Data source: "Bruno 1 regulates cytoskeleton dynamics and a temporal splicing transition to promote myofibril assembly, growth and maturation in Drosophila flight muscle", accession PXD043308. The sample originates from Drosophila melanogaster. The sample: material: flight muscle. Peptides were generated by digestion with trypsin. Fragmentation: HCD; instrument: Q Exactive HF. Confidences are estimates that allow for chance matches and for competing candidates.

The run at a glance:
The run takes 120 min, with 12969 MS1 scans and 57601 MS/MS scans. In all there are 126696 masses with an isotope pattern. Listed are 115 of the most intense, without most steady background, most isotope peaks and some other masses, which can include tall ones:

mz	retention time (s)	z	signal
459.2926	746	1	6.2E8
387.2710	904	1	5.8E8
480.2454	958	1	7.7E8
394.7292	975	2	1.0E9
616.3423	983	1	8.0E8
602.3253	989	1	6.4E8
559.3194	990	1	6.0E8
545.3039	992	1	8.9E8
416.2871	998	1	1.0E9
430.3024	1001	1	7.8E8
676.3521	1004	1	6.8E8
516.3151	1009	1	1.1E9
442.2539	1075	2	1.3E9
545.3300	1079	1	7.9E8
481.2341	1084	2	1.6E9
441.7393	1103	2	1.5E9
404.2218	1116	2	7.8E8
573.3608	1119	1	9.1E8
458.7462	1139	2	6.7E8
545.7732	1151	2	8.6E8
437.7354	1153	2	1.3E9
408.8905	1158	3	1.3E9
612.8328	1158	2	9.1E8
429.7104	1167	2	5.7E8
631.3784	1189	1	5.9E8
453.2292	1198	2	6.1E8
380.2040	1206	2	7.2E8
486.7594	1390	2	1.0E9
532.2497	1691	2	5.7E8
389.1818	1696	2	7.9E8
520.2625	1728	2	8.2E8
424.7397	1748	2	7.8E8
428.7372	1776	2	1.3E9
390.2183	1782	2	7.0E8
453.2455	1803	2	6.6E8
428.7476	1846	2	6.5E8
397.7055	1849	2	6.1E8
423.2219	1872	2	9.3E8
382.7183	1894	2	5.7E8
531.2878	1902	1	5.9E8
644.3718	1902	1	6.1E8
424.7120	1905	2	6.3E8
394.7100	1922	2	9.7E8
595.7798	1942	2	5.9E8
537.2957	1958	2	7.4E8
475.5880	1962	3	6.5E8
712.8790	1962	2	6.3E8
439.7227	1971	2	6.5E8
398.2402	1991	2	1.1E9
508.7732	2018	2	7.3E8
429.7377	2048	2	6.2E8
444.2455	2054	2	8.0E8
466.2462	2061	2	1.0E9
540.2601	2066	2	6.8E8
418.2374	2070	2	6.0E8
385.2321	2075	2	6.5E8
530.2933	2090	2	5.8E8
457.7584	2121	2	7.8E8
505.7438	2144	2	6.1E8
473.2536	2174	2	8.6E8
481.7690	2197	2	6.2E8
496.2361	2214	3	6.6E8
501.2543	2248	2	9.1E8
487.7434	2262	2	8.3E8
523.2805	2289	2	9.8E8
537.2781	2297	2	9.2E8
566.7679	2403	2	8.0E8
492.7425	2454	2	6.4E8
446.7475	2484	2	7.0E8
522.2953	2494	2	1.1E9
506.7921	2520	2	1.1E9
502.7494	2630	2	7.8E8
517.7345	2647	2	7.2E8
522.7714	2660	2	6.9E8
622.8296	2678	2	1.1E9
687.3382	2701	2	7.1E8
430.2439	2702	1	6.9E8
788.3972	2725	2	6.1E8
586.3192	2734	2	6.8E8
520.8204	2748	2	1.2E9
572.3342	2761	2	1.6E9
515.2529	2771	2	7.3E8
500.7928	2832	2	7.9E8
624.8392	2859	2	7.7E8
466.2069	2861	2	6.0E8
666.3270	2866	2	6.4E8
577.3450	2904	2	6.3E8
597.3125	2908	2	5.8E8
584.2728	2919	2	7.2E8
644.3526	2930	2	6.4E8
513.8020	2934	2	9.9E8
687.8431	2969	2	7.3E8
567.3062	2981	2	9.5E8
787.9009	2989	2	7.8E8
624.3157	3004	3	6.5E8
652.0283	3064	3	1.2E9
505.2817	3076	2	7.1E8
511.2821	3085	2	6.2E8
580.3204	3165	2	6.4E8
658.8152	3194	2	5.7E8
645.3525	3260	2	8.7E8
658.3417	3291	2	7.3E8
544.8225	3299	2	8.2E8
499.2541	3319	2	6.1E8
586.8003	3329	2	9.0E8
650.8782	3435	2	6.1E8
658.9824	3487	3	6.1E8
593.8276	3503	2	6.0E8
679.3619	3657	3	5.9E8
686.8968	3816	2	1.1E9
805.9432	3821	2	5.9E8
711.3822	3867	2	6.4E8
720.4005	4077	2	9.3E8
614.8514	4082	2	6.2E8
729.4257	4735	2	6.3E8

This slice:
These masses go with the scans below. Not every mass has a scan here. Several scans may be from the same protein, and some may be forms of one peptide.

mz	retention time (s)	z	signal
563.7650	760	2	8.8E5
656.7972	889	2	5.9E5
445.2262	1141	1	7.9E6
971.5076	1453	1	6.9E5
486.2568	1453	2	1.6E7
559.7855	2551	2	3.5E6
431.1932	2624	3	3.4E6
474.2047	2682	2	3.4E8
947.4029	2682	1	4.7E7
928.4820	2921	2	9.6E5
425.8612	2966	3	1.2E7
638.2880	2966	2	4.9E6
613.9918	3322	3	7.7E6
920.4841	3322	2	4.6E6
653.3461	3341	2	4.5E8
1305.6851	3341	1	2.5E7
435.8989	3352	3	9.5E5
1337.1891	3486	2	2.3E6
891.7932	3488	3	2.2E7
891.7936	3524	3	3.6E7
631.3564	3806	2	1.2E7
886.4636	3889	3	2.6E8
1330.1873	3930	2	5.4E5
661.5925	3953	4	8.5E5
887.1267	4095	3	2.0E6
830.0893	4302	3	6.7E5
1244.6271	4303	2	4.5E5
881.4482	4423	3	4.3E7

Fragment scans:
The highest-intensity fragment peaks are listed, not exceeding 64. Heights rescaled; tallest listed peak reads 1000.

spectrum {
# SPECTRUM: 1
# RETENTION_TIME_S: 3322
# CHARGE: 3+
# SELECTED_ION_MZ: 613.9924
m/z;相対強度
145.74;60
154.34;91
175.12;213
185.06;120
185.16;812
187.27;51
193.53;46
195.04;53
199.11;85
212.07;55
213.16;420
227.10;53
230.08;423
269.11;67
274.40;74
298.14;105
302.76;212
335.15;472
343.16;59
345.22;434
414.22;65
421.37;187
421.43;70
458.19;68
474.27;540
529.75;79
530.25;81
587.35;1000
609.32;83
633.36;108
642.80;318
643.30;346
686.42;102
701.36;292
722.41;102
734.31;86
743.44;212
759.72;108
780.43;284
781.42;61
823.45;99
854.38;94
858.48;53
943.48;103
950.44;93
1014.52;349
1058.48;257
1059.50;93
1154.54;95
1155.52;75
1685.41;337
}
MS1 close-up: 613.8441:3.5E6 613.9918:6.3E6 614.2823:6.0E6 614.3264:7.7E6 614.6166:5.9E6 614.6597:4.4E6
Call: LVMHQLTC(+57.02)NGVLEGIR (confidence 0.99)
Assigned peaks:
175.12	y1
185.16	a2
213.16	b2
269.11	internal-MH
345.22	y3
474.27	y4
587.35	y5
609.32	b5
686.42	y6
722.41	b6
743.44	y7
823.45	b7
1154.54	b10

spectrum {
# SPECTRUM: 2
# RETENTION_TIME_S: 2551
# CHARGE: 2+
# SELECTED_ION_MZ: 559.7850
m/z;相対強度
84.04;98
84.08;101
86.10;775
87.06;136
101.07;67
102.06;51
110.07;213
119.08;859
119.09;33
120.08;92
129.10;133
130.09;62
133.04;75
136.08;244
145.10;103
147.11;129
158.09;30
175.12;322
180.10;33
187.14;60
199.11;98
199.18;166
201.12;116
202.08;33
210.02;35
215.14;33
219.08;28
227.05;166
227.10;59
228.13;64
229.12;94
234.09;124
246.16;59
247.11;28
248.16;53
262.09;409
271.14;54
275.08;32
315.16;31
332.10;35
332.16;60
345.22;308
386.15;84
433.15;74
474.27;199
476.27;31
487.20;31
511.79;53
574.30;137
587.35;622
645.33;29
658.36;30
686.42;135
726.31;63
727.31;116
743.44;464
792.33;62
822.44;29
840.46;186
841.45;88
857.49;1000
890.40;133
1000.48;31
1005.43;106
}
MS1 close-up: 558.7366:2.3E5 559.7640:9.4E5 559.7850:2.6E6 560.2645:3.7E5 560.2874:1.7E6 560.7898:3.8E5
Compared with scan 1, this peptide measures about 721.40 Da lighter. Recurring here: that scan's y1, y3, y4, y5, y6 and y7. Shifted by that mass: scan 1's b10 to 433.15 (b4 here).
Call: TC(+57.02)NGVLEGIR (confidence 0.99)
Assigned peaks:
84.04	immonium E-H2O
86.10	immonium L/I
87.06	immonium N
102.06	immonium E
133.04	immonium C(cam)
158.09	y1-NH3
175.12	y1
234.09	a2
262.09	b2
271.14	internal-NGV
332.10	internal-C(+57.02)NG
345.22	y3
433.15	b4
474.27	y4
587.35	y5
686.42	y6
743.44	y7
840.46	y8-NH3
857.49	y8
1000.48	y9-NH3

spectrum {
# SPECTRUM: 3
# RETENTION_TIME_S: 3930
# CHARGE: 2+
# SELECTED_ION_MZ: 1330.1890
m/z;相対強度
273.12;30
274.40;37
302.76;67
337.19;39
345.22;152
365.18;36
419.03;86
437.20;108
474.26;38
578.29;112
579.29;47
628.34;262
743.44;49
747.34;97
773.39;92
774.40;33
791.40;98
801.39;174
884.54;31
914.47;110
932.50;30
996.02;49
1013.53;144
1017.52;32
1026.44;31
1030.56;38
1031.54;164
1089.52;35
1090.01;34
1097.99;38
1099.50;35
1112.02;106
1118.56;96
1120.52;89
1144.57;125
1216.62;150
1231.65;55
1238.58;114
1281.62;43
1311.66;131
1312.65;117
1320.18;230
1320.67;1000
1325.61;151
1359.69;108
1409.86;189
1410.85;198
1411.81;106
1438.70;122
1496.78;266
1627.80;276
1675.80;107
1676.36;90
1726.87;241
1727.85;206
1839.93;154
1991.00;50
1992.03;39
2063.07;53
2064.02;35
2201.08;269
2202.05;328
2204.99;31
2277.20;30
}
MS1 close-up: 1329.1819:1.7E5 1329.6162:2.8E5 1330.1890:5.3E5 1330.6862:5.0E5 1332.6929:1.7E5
Against scan 1, the neutral mass is about 819.41 Da heavier. Recurring here: scan 1's y3, y4 and y7.
Call: QPGVVDAHLVM(+15.99)HQLTC(+57.02)NGVLEGIR (confidence 0.55); QPGVVDAH(+15.99)LVMHQLTC(+57.02)NGVLEGIR (confidence 0.30)
Assigned peaks (first sequence):
345.22	y3
365.18	b4-NH3
474.26	y4
578.29	b6-H2O
579.29	b6-NH3
743.44	y7
1017.52	y9
1118.56	y10
1231.65	y11
1359.69	y12
1496.78	y13
2064.02	y18

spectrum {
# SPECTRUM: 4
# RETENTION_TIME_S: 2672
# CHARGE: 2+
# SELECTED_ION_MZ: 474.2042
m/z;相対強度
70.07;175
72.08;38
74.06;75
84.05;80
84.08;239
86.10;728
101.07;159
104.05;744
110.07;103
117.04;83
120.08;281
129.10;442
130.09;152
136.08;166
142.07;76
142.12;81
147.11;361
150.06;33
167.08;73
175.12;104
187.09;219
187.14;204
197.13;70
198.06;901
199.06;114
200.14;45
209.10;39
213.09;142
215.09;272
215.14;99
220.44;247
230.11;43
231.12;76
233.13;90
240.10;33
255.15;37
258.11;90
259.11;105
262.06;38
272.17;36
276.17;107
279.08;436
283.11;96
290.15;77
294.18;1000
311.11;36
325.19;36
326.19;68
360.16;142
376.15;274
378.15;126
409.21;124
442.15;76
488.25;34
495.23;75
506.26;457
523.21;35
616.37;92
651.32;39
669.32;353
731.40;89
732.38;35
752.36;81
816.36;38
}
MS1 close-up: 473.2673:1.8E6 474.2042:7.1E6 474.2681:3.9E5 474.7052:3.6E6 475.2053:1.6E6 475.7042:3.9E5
Call: MM(+15.99)YPDFK (confidence 0.95); M(+15.99)MYPDFK (confidence 0.05)
Assigned peaks (first sequence):
70.07	immonium P
84.08	immonium K-NH3
104.05	immonium M
120.08	immonium F
129.10	y1-H2O
130.09	y1-NH3
136.08	immonium Y
147.11	y1
213.09	internal-PD
215.09	b2-CH4SO
276.17	y2-H2O
279.08	b2
283.11	internal-M(+15.99)Y-CO
294.18	y2
311.11	internal-M(+15.99)Y
360.16	internal-PDF
376.15	internal-YPD
378.15	b3-CH4SO
409.21	y3
442.15	b3
488.25	y4-H2O
506.26	y4
651.32	y5-H2O
669.32	y5
752.36	y6-CH4SO
816.36	y6

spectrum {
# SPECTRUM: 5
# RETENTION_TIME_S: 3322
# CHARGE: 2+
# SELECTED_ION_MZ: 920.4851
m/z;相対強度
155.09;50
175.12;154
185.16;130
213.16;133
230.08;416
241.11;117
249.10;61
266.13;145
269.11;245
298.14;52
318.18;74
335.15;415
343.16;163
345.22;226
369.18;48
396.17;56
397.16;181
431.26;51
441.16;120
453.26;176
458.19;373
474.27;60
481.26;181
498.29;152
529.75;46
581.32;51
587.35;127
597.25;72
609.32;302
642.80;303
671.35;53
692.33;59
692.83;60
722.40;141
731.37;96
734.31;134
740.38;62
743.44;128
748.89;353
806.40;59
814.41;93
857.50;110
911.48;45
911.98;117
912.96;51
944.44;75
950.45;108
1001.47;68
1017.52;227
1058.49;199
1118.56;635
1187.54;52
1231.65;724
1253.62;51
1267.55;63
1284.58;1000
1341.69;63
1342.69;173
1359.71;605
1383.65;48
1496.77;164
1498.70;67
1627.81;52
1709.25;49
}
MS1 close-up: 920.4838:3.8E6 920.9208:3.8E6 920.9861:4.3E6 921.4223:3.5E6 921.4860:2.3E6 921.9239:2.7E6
Same neutral mass as scan 1, at another charge and at about the same time. Shared peaks include scan 1's b2, b5, b6, y1, y3, y4, y5 and y7.
Call: LVMHQLTC(+57.02)NGVLEGIR (confidence 0.99)
Assigned peaks:
175.12	y1
185.16	a2
213.16	b2
241.11	internal-MH-CO
266.13	internal-HQ
269.11	internal-MH
345.22	y3
397.16	internal-MHQ
453.26	a4
474.27	y4
481.26	b4
581.32	a5
587.35	y5
609.32	b5
671.35	y12-H2O++
722.40	b6
740.38	y13-NH3++
743.44	y7
748.89	y13++
814.41	y14++
911.48	precursor-H2O++
911.98	precursor-NH3++
1017.52	y9
1118.56	y10
1231.65	y11
1253.62	b11
1341.69	y12-H2O
1342.69	y12-NH3
1359.71	y12
1496.77	y13
1627.81	y14

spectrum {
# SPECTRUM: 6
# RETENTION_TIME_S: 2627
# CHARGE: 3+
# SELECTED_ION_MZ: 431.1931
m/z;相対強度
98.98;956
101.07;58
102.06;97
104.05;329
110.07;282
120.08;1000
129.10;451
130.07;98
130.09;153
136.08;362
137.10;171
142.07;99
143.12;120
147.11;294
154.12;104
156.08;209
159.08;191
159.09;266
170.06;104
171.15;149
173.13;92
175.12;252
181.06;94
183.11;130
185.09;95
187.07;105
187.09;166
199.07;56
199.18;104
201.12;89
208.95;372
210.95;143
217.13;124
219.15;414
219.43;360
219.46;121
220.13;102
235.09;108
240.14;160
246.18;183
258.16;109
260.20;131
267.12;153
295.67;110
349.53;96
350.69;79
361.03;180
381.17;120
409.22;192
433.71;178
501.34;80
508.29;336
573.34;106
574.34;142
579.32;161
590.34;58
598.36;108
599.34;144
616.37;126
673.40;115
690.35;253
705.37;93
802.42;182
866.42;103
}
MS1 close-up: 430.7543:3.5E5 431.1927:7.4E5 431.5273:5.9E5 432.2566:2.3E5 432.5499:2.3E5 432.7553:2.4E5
Call: no confident match

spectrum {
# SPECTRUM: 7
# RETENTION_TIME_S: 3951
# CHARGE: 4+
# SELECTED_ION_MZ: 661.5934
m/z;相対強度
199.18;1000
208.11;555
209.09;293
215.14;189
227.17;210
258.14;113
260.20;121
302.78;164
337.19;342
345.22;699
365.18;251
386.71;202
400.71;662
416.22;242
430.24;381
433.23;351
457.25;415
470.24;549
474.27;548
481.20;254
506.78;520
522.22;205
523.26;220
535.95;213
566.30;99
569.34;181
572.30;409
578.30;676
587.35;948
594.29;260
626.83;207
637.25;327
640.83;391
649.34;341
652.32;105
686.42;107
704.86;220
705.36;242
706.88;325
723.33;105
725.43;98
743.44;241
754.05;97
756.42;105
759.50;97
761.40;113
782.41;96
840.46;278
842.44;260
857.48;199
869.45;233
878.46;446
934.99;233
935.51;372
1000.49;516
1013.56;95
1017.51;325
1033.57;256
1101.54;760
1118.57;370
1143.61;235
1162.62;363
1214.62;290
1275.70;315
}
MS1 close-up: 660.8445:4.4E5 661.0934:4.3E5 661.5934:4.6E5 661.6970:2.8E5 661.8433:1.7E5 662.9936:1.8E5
Relative to scan 5, this peptide measures about 803.39 Da heavier. Recurring here: scan 5's y3, y4, y5, y7, y9 and y10.
Call: QPGVVDAHLVMHQLTC(+57.02)NGVLEGIR (confidence 0.90)
Assigned peaks:
208.11	b2-H2O
209.09	b2-NH3
215.14	internal-LT
345.22	y3
365.18	b4-NH3
457.25	y4-NH3
474.27	y4
569.34	y5-H2O
578.30	b6-H2O
587.35	y5
649.34	b7-H2O
686.42	y6
725.43	y7-H2O
743.44	y7
840.46	y8-NH3
857.48	y8
1000.49	y9-NH3
1017.51	y9
1101.54	y10-NH3
1118.57	y10
1214.62	y11-NH3

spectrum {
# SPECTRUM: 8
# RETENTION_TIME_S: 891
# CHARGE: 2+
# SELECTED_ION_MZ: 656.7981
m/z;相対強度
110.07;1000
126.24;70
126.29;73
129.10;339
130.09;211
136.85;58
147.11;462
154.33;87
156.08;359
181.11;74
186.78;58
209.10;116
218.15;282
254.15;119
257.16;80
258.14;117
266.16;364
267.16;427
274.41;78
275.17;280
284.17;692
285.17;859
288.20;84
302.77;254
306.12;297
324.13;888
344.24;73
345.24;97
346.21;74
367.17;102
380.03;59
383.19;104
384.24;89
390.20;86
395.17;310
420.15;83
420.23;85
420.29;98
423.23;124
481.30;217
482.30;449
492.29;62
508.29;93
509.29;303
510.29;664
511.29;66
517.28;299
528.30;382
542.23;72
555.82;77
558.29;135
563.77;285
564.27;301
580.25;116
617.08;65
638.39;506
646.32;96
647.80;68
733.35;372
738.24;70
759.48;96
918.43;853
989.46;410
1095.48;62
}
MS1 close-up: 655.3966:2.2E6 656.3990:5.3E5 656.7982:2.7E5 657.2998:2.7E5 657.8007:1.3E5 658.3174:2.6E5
Call: ADHAGQSGGGEQAK (confidence 0.99)
Assigned peaks:
110.07	immonium H
129.10	y1-H2O
130.09	y1-NH3
147.11	y1
218.15	y2
306.12	b3-H2O
324.13	b3
346.21	y3
367.17	a4
395.17	b4
563.77	y12++
564.27	y12++ isotope
580.25	b6
646.32	y7
647.80	precursor-H2O++
733.35	y8
918.43	y10
989.46	y11

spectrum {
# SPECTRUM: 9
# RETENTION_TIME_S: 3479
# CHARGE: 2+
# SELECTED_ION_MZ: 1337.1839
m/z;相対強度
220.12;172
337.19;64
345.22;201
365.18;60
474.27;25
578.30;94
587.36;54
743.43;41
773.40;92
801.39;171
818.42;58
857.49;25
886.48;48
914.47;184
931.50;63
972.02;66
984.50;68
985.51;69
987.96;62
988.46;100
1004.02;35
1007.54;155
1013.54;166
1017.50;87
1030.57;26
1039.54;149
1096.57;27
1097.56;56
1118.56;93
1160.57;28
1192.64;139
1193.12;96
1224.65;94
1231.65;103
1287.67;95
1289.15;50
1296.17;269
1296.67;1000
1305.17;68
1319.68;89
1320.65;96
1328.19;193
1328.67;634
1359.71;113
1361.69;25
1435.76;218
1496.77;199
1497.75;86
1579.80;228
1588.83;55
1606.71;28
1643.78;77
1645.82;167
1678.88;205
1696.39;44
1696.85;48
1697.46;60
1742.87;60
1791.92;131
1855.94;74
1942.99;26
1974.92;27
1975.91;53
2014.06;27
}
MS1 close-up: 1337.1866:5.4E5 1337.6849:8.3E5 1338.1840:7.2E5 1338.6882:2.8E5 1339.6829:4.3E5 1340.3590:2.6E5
Call: not identified

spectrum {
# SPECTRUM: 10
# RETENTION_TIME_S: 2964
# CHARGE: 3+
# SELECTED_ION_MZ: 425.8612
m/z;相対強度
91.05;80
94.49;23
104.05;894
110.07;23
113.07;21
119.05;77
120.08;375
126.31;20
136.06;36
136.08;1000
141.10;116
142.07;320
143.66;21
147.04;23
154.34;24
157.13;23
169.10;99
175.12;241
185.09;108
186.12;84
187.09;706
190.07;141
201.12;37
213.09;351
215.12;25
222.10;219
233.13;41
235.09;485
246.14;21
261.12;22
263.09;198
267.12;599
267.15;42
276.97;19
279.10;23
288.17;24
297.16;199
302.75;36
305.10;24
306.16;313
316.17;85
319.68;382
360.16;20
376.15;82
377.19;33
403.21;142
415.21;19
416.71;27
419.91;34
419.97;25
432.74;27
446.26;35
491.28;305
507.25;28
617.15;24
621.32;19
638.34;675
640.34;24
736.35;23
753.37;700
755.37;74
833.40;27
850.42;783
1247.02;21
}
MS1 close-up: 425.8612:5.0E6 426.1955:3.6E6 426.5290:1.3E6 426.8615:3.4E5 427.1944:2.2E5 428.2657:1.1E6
Call: MMYPDFK(+57.02)MR (confidence 0.75)
Assigned peaks:
104.05	immonium M
120.08	immonium F
136.08	immonium Y
175.12	y1
185.09	internal-PD-CO
213.09	internal-PD
233.13	internal-YP-CO
235.09	a2
246.14	y3++
261.12	internal-YP
263.09	b2
306.16	y2
319.68	y4++
376.15	internal-YPD
377.19	y5++
416.71	y6-H2O++
491.28	y3
507.25	y7++
621.32	y4-NH3
638.34	y4
736.35	y5-NH3
753.37	y5
833.40	y6-NH3
850.42	y6

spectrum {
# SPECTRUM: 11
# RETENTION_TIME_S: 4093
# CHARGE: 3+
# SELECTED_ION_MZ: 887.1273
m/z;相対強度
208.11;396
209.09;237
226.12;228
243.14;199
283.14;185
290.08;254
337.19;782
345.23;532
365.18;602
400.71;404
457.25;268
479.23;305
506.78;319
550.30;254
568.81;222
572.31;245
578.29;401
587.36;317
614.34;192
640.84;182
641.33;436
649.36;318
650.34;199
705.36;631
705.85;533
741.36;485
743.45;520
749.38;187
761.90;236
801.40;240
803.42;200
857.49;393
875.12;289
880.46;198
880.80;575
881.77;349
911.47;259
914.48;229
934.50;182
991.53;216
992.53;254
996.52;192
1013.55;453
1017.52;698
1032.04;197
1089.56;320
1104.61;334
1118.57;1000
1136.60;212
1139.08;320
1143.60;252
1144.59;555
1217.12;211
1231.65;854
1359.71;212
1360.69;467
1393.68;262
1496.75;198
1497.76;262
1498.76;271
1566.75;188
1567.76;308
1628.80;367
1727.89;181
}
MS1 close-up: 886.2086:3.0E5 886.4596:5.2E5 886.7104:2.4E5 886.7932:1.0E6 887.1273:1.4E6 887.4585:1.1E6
Relative to scan 7, the neutral mass is about 16.02 Da heavier. Shared peaks include that scan's y3, y5, y7, y8, y9 and y10.
Call: QPGVVDAHLVM(+15.99)HQLTC(+57.02)NGVLEGIR (confidence 0.90)
Assigned peaks:
208.11	b2-H2O
209.09	b2-NH3
226.12	b2
283.14	b3
345.23	y3
365.18	b4-NH3
578.29	b6-H2O
587.36	y5
705.85	b13-H2O++
743.45	y7
857.49	y8
1017.52	y9
1118.57	y10
1231.65	y11
1359.71	y12

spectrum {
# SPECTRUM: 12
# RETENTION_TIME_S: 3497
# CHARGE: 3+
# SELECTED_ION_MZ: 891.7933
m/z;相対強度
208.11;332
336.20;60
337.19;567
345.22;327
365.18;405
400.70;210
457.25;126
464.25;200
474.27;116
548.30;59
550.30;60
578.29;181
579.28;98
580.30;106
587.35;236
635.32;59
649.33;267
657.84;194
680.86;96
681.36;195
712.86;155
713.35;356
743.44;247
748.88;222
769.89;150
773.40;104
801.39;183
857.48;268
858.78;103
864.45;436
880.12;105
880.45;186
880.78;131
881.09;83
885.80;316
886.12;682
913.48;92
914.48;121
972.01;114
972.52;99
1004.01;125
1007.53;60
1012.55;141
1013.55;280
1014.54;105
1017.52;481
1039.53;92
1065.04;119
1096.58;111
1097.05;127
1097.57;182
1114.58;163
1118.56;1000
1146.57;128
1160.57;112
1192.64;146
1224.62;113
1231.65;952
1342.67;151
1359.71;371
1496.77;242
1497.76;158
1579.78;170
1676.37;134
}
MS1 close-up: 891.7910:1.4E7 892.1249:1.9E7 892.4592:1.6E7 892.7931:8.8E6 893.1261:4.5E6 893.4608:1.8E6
Call: no confident match

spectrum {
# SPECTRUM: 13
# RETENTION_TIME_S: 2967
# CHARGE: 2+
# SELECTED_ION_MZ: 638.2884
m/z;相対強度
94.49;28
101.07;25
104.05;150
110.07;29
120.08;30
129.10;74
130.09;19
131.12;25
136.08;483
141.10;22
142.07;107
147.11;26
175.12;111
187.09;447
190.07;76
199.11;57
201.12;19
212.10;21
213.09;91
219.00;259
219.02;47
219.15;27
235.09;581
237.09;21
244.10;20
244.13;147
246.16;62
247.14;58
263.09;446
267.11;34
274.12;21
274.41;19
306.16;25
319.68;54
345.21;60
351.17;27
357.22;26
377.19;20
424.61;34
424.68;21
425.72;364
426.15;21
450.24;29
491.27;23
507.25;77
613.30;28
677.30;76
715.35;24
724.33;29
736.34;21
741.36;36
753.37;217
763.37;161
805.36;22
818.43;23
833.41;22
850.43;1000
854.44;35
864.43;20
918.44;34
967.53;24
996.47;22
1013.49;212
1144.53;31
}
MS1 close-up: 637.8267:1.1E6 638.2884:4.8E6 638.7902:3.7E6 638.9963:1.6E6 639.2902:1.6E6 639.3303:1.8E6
Call: MMYPDFK(+57.02)MR (confidence 0.75)
Assigned peaks:
104.05	immonium M
120.08	immonium F
136.08	immonium Y
175.12	y1
213.09	internal-PD
235.09	a2
263.09	b2
306.16	y2
319.68	y4++
377.19	y5++
425.72	y6++
426.15	b3
491.27	y3
507.25	y7++
736.34	y5-NH3
753.37	y5
833.41	y6-NH3
850.43	y6
1013.49	y7
1144.53	y8

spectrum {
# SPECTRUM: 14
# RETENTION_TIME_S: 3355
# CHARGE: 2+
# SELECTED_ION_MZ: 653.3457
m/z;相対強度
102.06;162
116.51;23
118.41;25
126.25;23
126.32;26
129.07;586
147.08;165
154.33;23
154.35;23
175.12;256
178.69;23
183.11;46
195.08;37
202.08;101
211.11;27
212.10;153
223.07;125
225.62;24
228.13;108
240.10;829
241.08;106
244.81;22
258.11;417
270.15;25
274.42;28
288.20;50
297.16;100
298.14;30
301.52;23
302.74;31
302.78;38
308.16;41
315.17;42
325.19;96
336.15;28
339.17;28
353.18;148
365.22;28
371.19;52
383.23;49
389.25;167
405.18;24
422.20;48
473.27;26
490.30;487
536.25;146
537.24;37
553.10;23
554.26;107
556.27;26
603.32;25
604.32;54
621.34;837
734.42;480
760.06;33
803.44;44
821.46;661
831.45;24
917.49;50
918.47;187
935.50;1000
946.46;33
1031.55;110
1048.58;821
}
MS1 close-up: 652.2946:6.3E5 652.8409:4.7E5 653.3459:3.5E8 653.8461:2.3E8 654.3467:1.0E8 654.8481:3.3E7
Call: EQLNSLMTTLR (confidence 0.99)
Assigned peaks:
102.06	a1
175.12	y1
202.08	internal-NS
228.13	internal-LN
240.10	b2-H2O
241.08	b2-NH3
258.11	b2
288.20	y2
297.16	internal-LNS-H2O
315.17	internal-LNS
353.18	b3-H2O
371.19	b3
389.25	y3
473.27	y4-NH3
490.30	y4
554.26	b5-H2O
604.32	y5-NH3
621.34	y5
734.42	y6
821.46	y7
917.49	y8-H2O
918.47	y8-NH3
935.50	y8
1031.55	y9-NH3
1048.58	y9

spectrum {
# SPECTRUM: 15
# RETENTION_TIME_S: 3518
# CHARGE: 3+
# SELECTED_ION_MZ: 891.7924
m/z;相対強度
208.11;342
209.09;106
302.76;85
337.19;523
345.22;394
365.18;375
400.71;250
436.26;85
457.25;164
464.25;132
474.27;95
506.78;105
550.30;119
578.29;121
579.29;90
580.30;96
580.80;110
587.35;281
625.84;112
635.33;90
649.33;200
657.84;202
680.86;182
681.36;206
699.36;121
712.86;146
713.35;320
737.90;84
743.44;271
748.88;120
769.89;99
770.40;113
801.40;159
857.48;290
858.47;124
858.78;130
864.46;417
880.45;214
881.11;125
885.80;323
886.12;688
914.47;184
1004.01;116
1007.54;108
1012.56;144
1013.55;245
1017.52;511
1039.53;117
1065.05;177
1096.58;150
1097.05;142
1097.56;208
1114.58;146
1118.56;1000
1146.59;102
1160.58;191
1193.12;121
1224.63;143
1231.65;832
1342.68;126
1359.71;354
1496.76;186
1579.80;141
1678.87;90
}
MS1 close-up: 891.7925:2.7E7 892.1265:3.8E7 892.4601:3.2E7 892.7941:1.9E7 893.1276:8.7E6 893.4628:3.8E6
Call: unidentified

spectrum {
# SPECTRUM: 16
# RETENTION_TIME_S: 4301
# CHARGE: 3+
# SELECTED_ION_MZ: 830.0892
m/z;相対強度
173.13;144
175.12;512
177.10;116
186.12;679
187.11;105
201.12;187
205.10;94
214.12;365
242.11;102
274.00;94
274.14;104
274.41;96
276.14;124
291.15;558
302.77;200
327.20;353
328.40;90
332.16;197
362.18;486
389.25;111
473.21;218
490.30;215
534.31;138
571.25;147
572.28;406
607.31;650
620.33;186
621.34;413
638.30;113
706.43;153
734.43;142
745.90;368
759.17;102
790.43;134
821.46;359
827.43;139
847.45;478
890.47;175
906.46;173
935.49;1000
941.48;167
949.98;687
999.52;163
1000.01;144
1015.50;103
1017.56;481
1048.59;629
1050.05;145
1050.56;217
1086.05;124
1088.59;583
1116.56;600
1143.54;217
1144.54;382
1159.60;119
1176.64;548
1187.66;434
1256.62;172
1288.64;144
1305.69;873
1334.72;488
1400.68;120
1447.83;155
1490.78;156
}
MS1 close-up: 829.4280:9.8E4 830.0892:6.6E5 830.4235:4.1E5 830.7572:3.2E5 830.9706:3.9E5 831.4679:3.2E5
Against scan 14, the neutral mass is about 1182.57 Da heavier. Recurring here: scan 14's y1, y3, y4, y5, y6, y7, y8 and y9.
Call: GGGFATVSSAYK(+57.02)EQLNSLMTTLR (confidence 0.90)
Assigned peaks:
173.13	internal-TV-CO
175.12	y1
177.10	internal-GF-CO
186.12	y3-H2O++
187.11	internal-VS
201.12	internal-TV
205.10	internal-GF
276.14	internal-GFA
389.25	y3
473.21	b6-H2O
490.30	y4
572.28	b7-H2O
621.34	y5
734.43	y6
745.90	y12++
821.46	y7
827.43	y13++
906.46	y15++
935.49	y8
941.48	y16-NH3++
949.98	y16++
999.52	y17++
1048.59	y9
1050.05	y18++
1159.60	y10-NH3
1176.64	y10
1288.64	y11-NH3
1305.69	y11
1490.78	y12

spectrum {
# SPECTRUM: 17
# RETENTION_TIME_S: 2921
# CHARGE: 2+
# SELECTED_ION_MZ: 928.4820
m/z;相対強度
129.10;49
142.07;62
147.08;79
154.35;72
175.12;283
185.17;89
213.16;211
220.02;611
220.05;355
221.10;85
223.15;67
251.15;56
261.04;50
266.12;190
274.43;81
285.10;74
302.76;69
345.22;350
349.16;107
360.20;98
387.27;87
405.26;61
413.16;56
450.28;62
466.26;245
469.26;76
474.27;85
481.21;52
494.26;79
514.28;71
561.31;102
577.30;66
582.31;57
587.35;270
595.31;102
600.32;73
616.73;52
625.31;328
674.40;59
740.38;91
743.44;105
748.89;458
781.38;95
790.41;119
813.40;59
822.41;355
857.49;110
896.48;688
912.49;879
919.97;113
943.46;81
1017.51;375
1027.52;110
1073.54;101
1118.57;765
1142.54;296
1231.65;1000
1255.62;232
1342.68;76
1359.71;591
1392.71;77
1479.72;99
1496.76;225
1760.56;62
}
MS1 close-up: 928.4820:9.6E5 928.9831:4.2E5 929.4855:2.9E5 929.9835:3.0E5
Against scan 5, this peptide measures about 15.99 Da heavier. The peaks in common include scan 5's y5, y7, y9, y10, y11, y12, y13 and y13++. Shifted by that mass, divided by the ion's charge: scan 5's b5 to 625.31, y14++ to 822.41.
Call: LVM(+15.99)HQLTC(+57.02)NGVLEGIR (confidence 0.99)
Assigned peaks:
175.12	y1
185.17	a2
213.16	b2
266.12	internal-HQ
285.10	internal-M(+15.99)H
345.22	y3
360.20	b3
413.16	internal-M(+15.99)HQ
474.27	y4
561.31	b5-CH4SO
587.35	y5
625.31	b5
674.40	b6-CH4SO
740.38	y13-NH3++
743.44	y7
748.89	y13++
790.41	y14-CH4SO++
813.40	y14-H2O++
822.41	y14++
857.49	y8
896.48	precursor-CH4SO++
919.97	precursor-NH3++
1017.51	y9
1118.57	y10
1231.65	y11
1342.68	y12-NH3
1359.71	y12
1479.72	y13-NH3
1496.76	y13

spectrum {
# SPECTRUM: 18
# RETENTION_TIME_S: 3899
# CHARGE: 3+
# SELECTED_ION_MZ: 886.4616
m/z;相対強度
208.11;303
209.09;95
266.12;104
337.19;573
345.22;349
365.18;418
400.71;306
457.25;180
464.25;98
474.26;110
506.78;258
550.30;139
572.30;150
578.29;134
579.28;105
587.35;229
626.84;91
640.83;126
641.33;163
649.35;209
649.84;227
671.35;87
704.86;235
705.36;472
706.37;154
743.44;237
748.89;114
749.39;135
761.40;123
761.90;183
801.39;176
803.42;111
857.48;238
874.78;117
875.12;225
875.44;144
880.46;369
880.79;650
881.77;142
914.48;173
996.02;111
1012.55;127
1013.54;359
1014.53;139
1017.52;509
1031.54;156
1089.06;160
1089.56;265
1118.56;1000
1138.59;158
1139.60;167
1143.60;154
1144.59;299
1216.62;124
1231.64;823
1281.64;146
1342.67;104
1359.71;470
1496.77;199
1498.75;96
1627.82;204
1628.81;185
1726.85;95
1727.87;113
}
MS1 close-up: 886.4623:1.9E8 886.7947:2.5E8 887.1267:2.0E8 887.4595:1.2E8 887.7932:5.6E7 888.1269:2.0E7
Call: unassigned

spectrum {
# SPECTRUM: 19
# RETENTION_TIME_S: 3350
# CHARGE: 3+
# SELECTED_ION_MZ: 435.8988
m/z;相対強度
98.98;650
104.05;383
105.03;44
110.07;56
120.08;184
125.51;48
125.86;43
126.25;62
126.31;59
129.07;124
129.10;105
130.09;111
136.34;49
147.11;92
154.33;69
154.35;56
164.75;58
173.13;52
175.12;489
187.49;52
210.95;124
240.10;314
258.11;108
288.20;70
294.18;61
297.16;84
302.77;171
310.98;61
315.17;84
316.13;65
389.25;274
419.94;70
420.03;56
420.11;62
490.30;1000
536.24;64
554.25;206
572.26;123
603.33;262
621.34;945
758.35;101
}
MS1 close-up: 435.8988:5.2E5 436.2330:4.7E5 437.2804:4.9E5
Same neutral mass as scan 14, at another charge and at about the same time. The peaks in common include scan 14's b2, y1, y2, y3, y4 and y5.
Call: EQLNSLMTTLR (confidence 0.99)
Assigned peaks:
104.05	immonium M
175.12	y1
240.10	b2-H2O
258.11	b2
288.20	y2
297.16	internal-LNS-H2O
315.17	internal-LNS
389.25	y3
490.30	y4
554.25	b5-H2O
572.26	b5
603.33	y5-H2O
621.34	y5

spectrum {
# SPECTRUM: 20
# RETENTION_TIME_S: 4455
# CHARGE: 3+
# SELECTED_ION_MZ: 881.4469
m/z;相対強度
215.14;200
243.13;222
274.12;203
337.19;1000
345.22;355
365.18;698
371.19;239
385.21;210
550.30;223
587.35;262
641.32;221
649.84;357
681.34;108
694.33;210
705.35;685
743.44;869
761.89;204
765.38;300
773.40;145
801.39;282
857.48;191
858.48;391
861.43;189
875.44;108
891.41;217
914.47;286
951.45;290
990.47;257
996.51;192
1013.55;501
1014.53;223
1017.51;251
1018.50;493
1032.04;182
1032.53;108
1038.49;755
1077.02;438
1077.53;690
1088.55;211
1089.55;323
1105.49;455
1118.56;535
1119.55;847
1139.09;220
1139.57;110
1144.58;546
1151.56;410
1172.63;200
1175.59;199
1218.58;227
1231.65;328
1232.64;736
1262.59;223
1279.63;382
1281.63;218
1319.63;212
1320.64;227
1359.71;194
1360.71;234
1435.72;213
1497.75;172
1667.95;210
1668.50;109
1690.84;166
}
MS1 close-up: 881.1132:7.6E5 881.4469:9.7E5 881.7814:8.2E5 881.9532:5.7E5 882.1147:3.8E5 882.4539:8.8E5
Against scan 11, the neutral mass is about 17.04 Da lighter. Recurring here: that scan's y3, y5, y7, y8, y9, y10, y11 and y12.
Call: (-17.03)-QPGVVDAHLVM(+15.99)HQLTC(+57.02)NGVLEGIR (confidence 0.90)
Assigned peaks:
337.19	a4
345.22	y3
365.18	b4
587.35	y5
743.44	y7
857.48	y8
875.44	precursor-H2O+++
1017.51	y9
1032.53	y18++
1118.56	y10
1139.57	y20++
1231.65	y11
1359.71	y12
1360.71	y12 isotope

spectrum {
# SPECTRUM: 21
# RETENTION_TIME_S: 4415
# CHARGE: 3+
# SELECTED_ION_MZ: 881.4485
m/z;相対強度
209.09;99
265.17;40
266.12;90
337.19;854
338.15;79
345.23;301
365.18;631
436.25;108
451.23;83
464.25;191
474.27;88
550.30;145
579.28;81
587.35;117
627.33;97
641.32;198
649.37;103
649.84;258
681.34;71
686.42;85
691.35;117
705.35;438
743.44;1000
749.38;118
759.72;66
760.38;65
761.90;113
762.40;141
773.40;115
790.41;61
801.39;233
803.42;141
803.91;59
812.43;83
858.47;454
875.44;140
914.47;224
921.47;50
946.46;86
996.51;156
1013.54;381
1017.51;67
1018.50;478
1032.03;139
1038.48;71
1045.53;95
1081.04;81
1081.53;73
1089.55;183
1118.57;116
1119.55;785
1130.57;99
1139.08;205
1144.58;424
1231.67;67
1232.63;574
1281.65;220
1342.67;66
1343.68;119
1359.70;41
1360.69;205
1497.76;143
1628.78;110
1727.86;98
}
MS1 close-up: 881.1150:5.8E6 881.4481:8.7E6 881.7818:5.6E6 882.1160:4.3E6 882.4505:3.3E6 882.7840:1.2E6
Same precursor as scan 20. Recurring here: that scan's b4, y3, y5, y7, y9, y10 and y12.
Call: (-17.03)-QPGVVDAHLVM(+15.99)HQLTC(+57.02)NGVLEGIR (confidence 0.98)
Assigned peaks:
209.09	b2
337.19	a4
345.23	y3
365.18	b4
436.25	a5
464.25	b5
474.27	y4
579.28	b6
587.35	y5
686.42	y6
743.44	y7
875.44	precursor-H2O+++
1017.51	y9
1081.04	y19-H2O++
1081.53	y19-NH3++
1118.57	y10
1130.57	y20-H2O++
1342.67	y12-NH3
1359.70	y12

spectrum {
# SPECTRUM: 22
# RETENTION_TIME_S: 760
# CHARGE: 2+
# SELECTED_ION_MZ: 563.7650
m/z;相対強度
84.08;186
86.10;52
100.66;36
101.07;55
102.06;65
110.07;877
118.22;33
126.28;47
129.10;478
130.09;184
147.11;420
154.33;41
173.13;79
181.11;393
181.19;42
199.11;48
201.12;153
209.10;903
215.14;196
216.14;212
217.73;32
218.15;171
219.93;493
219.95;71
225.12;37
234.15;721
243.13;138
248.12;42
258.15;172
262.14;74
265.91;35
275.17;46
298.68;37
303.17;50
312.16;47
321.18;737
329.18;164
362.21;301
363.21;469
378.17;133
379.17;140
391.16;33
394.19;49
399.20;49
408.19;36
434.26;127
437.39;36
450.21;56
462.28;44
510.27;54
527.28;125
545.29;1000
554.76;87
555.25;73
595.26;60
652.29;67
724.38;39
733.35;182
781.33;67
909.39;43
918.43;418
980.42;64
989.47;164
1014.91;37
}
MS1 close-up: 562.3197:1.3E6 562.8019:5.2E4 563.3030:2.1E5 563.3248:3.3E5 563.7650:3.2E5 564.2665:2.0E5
Compared with scan 8, the neutral mass is about 186.07 Da lighter. Shared peaks include that scan's y1, y2, y8, y10 and y11. Moved by the same mass: scan 8's b4 to 209.10 (b2 here), b6 to 394.19 (b4 here).
Call: HAGQSGGGEQAK (confidence 0.99)
Assigned peaks:
84.08	immonium K-NH3
101.07	immonium Q
102.06	immonium E
110.07	immonium H
129.10	y1-H2O
130.09	y1-NH3
147.11	y1
181.11	a2
201.12	y2-NH3
209.10	b2
218.15	y2
248.12	b3-H2O
329.18	y3-NH3
391.16	b9++
394.19	b4
554.76	precursor-H2O++
555.25	precursor-NH3++
595.26	b7
652.29	b8
733.35	y8
781.33	b9
909.39	b10
918.43	y10
980.42	b11
989.47	y11

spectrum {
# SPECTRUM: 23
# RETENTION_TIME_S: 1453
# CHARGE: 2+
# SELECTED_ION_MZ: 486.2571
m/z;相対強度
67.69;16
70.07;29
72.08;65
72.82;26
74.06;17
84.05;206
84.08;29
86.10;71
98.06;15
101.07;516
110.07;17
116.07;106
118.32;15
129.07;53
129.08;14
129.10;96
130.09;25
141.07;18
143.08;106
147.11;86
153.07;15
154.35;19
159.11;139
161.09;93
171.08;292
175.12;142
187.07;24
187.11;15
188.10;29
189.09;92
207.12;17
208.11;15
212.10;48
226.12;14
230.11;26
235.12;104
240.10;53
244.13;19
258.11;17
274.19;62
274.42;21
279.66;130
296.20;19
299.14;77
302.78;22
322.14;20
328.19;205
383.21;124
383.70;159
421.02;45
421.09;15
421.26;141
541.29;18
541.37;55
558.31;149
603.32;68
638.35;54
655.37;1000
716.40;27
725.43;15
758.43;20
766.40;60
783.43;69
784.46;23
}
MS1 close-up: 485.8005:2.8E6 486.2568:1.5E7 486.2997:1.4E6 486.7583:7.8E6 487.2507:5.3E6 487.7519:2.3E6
Call: STQPHFVR (confidence 0.99)
Assigned peaks:
70.07	immonium P
72.08	immonium V
74.06	immonium T
84.05	immonium Q-NH3
101.07	immonium Q
110.07	immonium H
161.09	a2
171.08	b2-H2O
175.12	y1
189.09	b2
207.12	internal-PH-CO
212.10	internal-TQ-H2O
226.12	internal-QP
230.11	internal-TQ
235.12	internal-PH
274.19	y2
279.66	y4++
299.14	b3-H2O
328.19	y5++
383.70	y6-NH3++
421.26	y3
541.29	y4-NH3
558.31	y4
638.35	y5-NH3
655.37	y5
766.40	y6-NH3
783.43	y6

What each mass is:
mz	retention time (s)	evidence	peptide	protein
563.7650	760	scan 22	HAGQSGGGEQAK	Mhc
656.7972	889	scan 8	ADHAGQSGGGEQAK	Mhc
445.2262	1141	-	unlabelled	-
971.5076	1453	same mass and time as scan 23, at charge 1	STQPHFVR	Mhc
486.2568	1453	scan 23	STQPHFVR	Mhc
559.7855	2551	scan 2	TC(+57.02)NGVLEGIR	Mhc
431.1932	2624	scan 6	unlabelled	-
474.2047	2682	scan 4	MM(+15.99)YPDFK (site uncertain)	Mhc
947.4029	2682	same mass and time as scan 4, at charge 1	MM(+15.99)YPDFK (site uncertain)	Mhc
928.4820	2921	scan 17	LVM(+15.99)HQLTC(+57.02)NGVLEGIR	Mhc
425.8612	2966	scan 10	MMYPDFK(+57.02)MR (uncertain)	Mhc, if the peptide is right
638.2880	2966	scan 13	MMYPDFK(+57.02)MR (uncertain)	Mhc, if the peptide is right
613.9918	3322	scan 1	LVMHQLTC(+57.02)NGVLEGIR	Mhc
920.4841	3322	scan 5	LVMHQLTC(+57.02)NGVLEGIR	Mhc
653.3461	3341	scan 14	EQLNSLMTTLR	Mhc
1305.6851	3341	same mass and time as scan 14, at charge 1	EQLNSLMTTLR	Mhc
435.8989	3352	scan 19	EQLNSLMTTLR	Mhc
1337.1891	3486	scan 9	unlabelled	-
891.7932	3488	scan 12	unlabelled	-
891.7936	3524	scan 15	unlabelled	-
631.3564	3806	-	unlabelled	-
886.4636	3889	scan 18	unlabelled	-
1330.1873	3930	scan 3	QPGVVDAHLVM(+15.99)HQLTC(+57.02)NGVLEGIR (site uncertain)	Mhc
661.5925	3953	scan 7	QPGVVDAHLVMHQLTC(+57.02)NGVLEGIR	Mhc
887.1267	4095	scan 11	QPGVVDAHLVM(+15.99)HQLTC(+57.02)NGVLEGIR	Mhc
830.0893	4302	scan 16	GGGFATVSSAYK(+57.02)EQLNSLMTTLR	Mhc
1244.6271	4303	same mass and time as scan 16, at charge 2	GGGFATVSSAYK(+57.02)EQLNSLMTTLR	Mhc
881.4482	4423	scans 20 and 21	(-17.03)-QPGVVDAHLVM(+15.99)HQLTC(+57.02)NGVLEGIR	Mhc

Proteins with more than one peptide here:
- Scans 1, 2, 3, 4, 5, 7, 8, 11, 14, 16, 17, 19, 20, 21, 22 and 23: 9 peptides of Myosin heavy chain, muscle (Mhc, P05661). These scans cover residues 622-635, 642-672, 681-704 and 714-720 of its 1962 residues. Scans 10 and 13 may belong here too.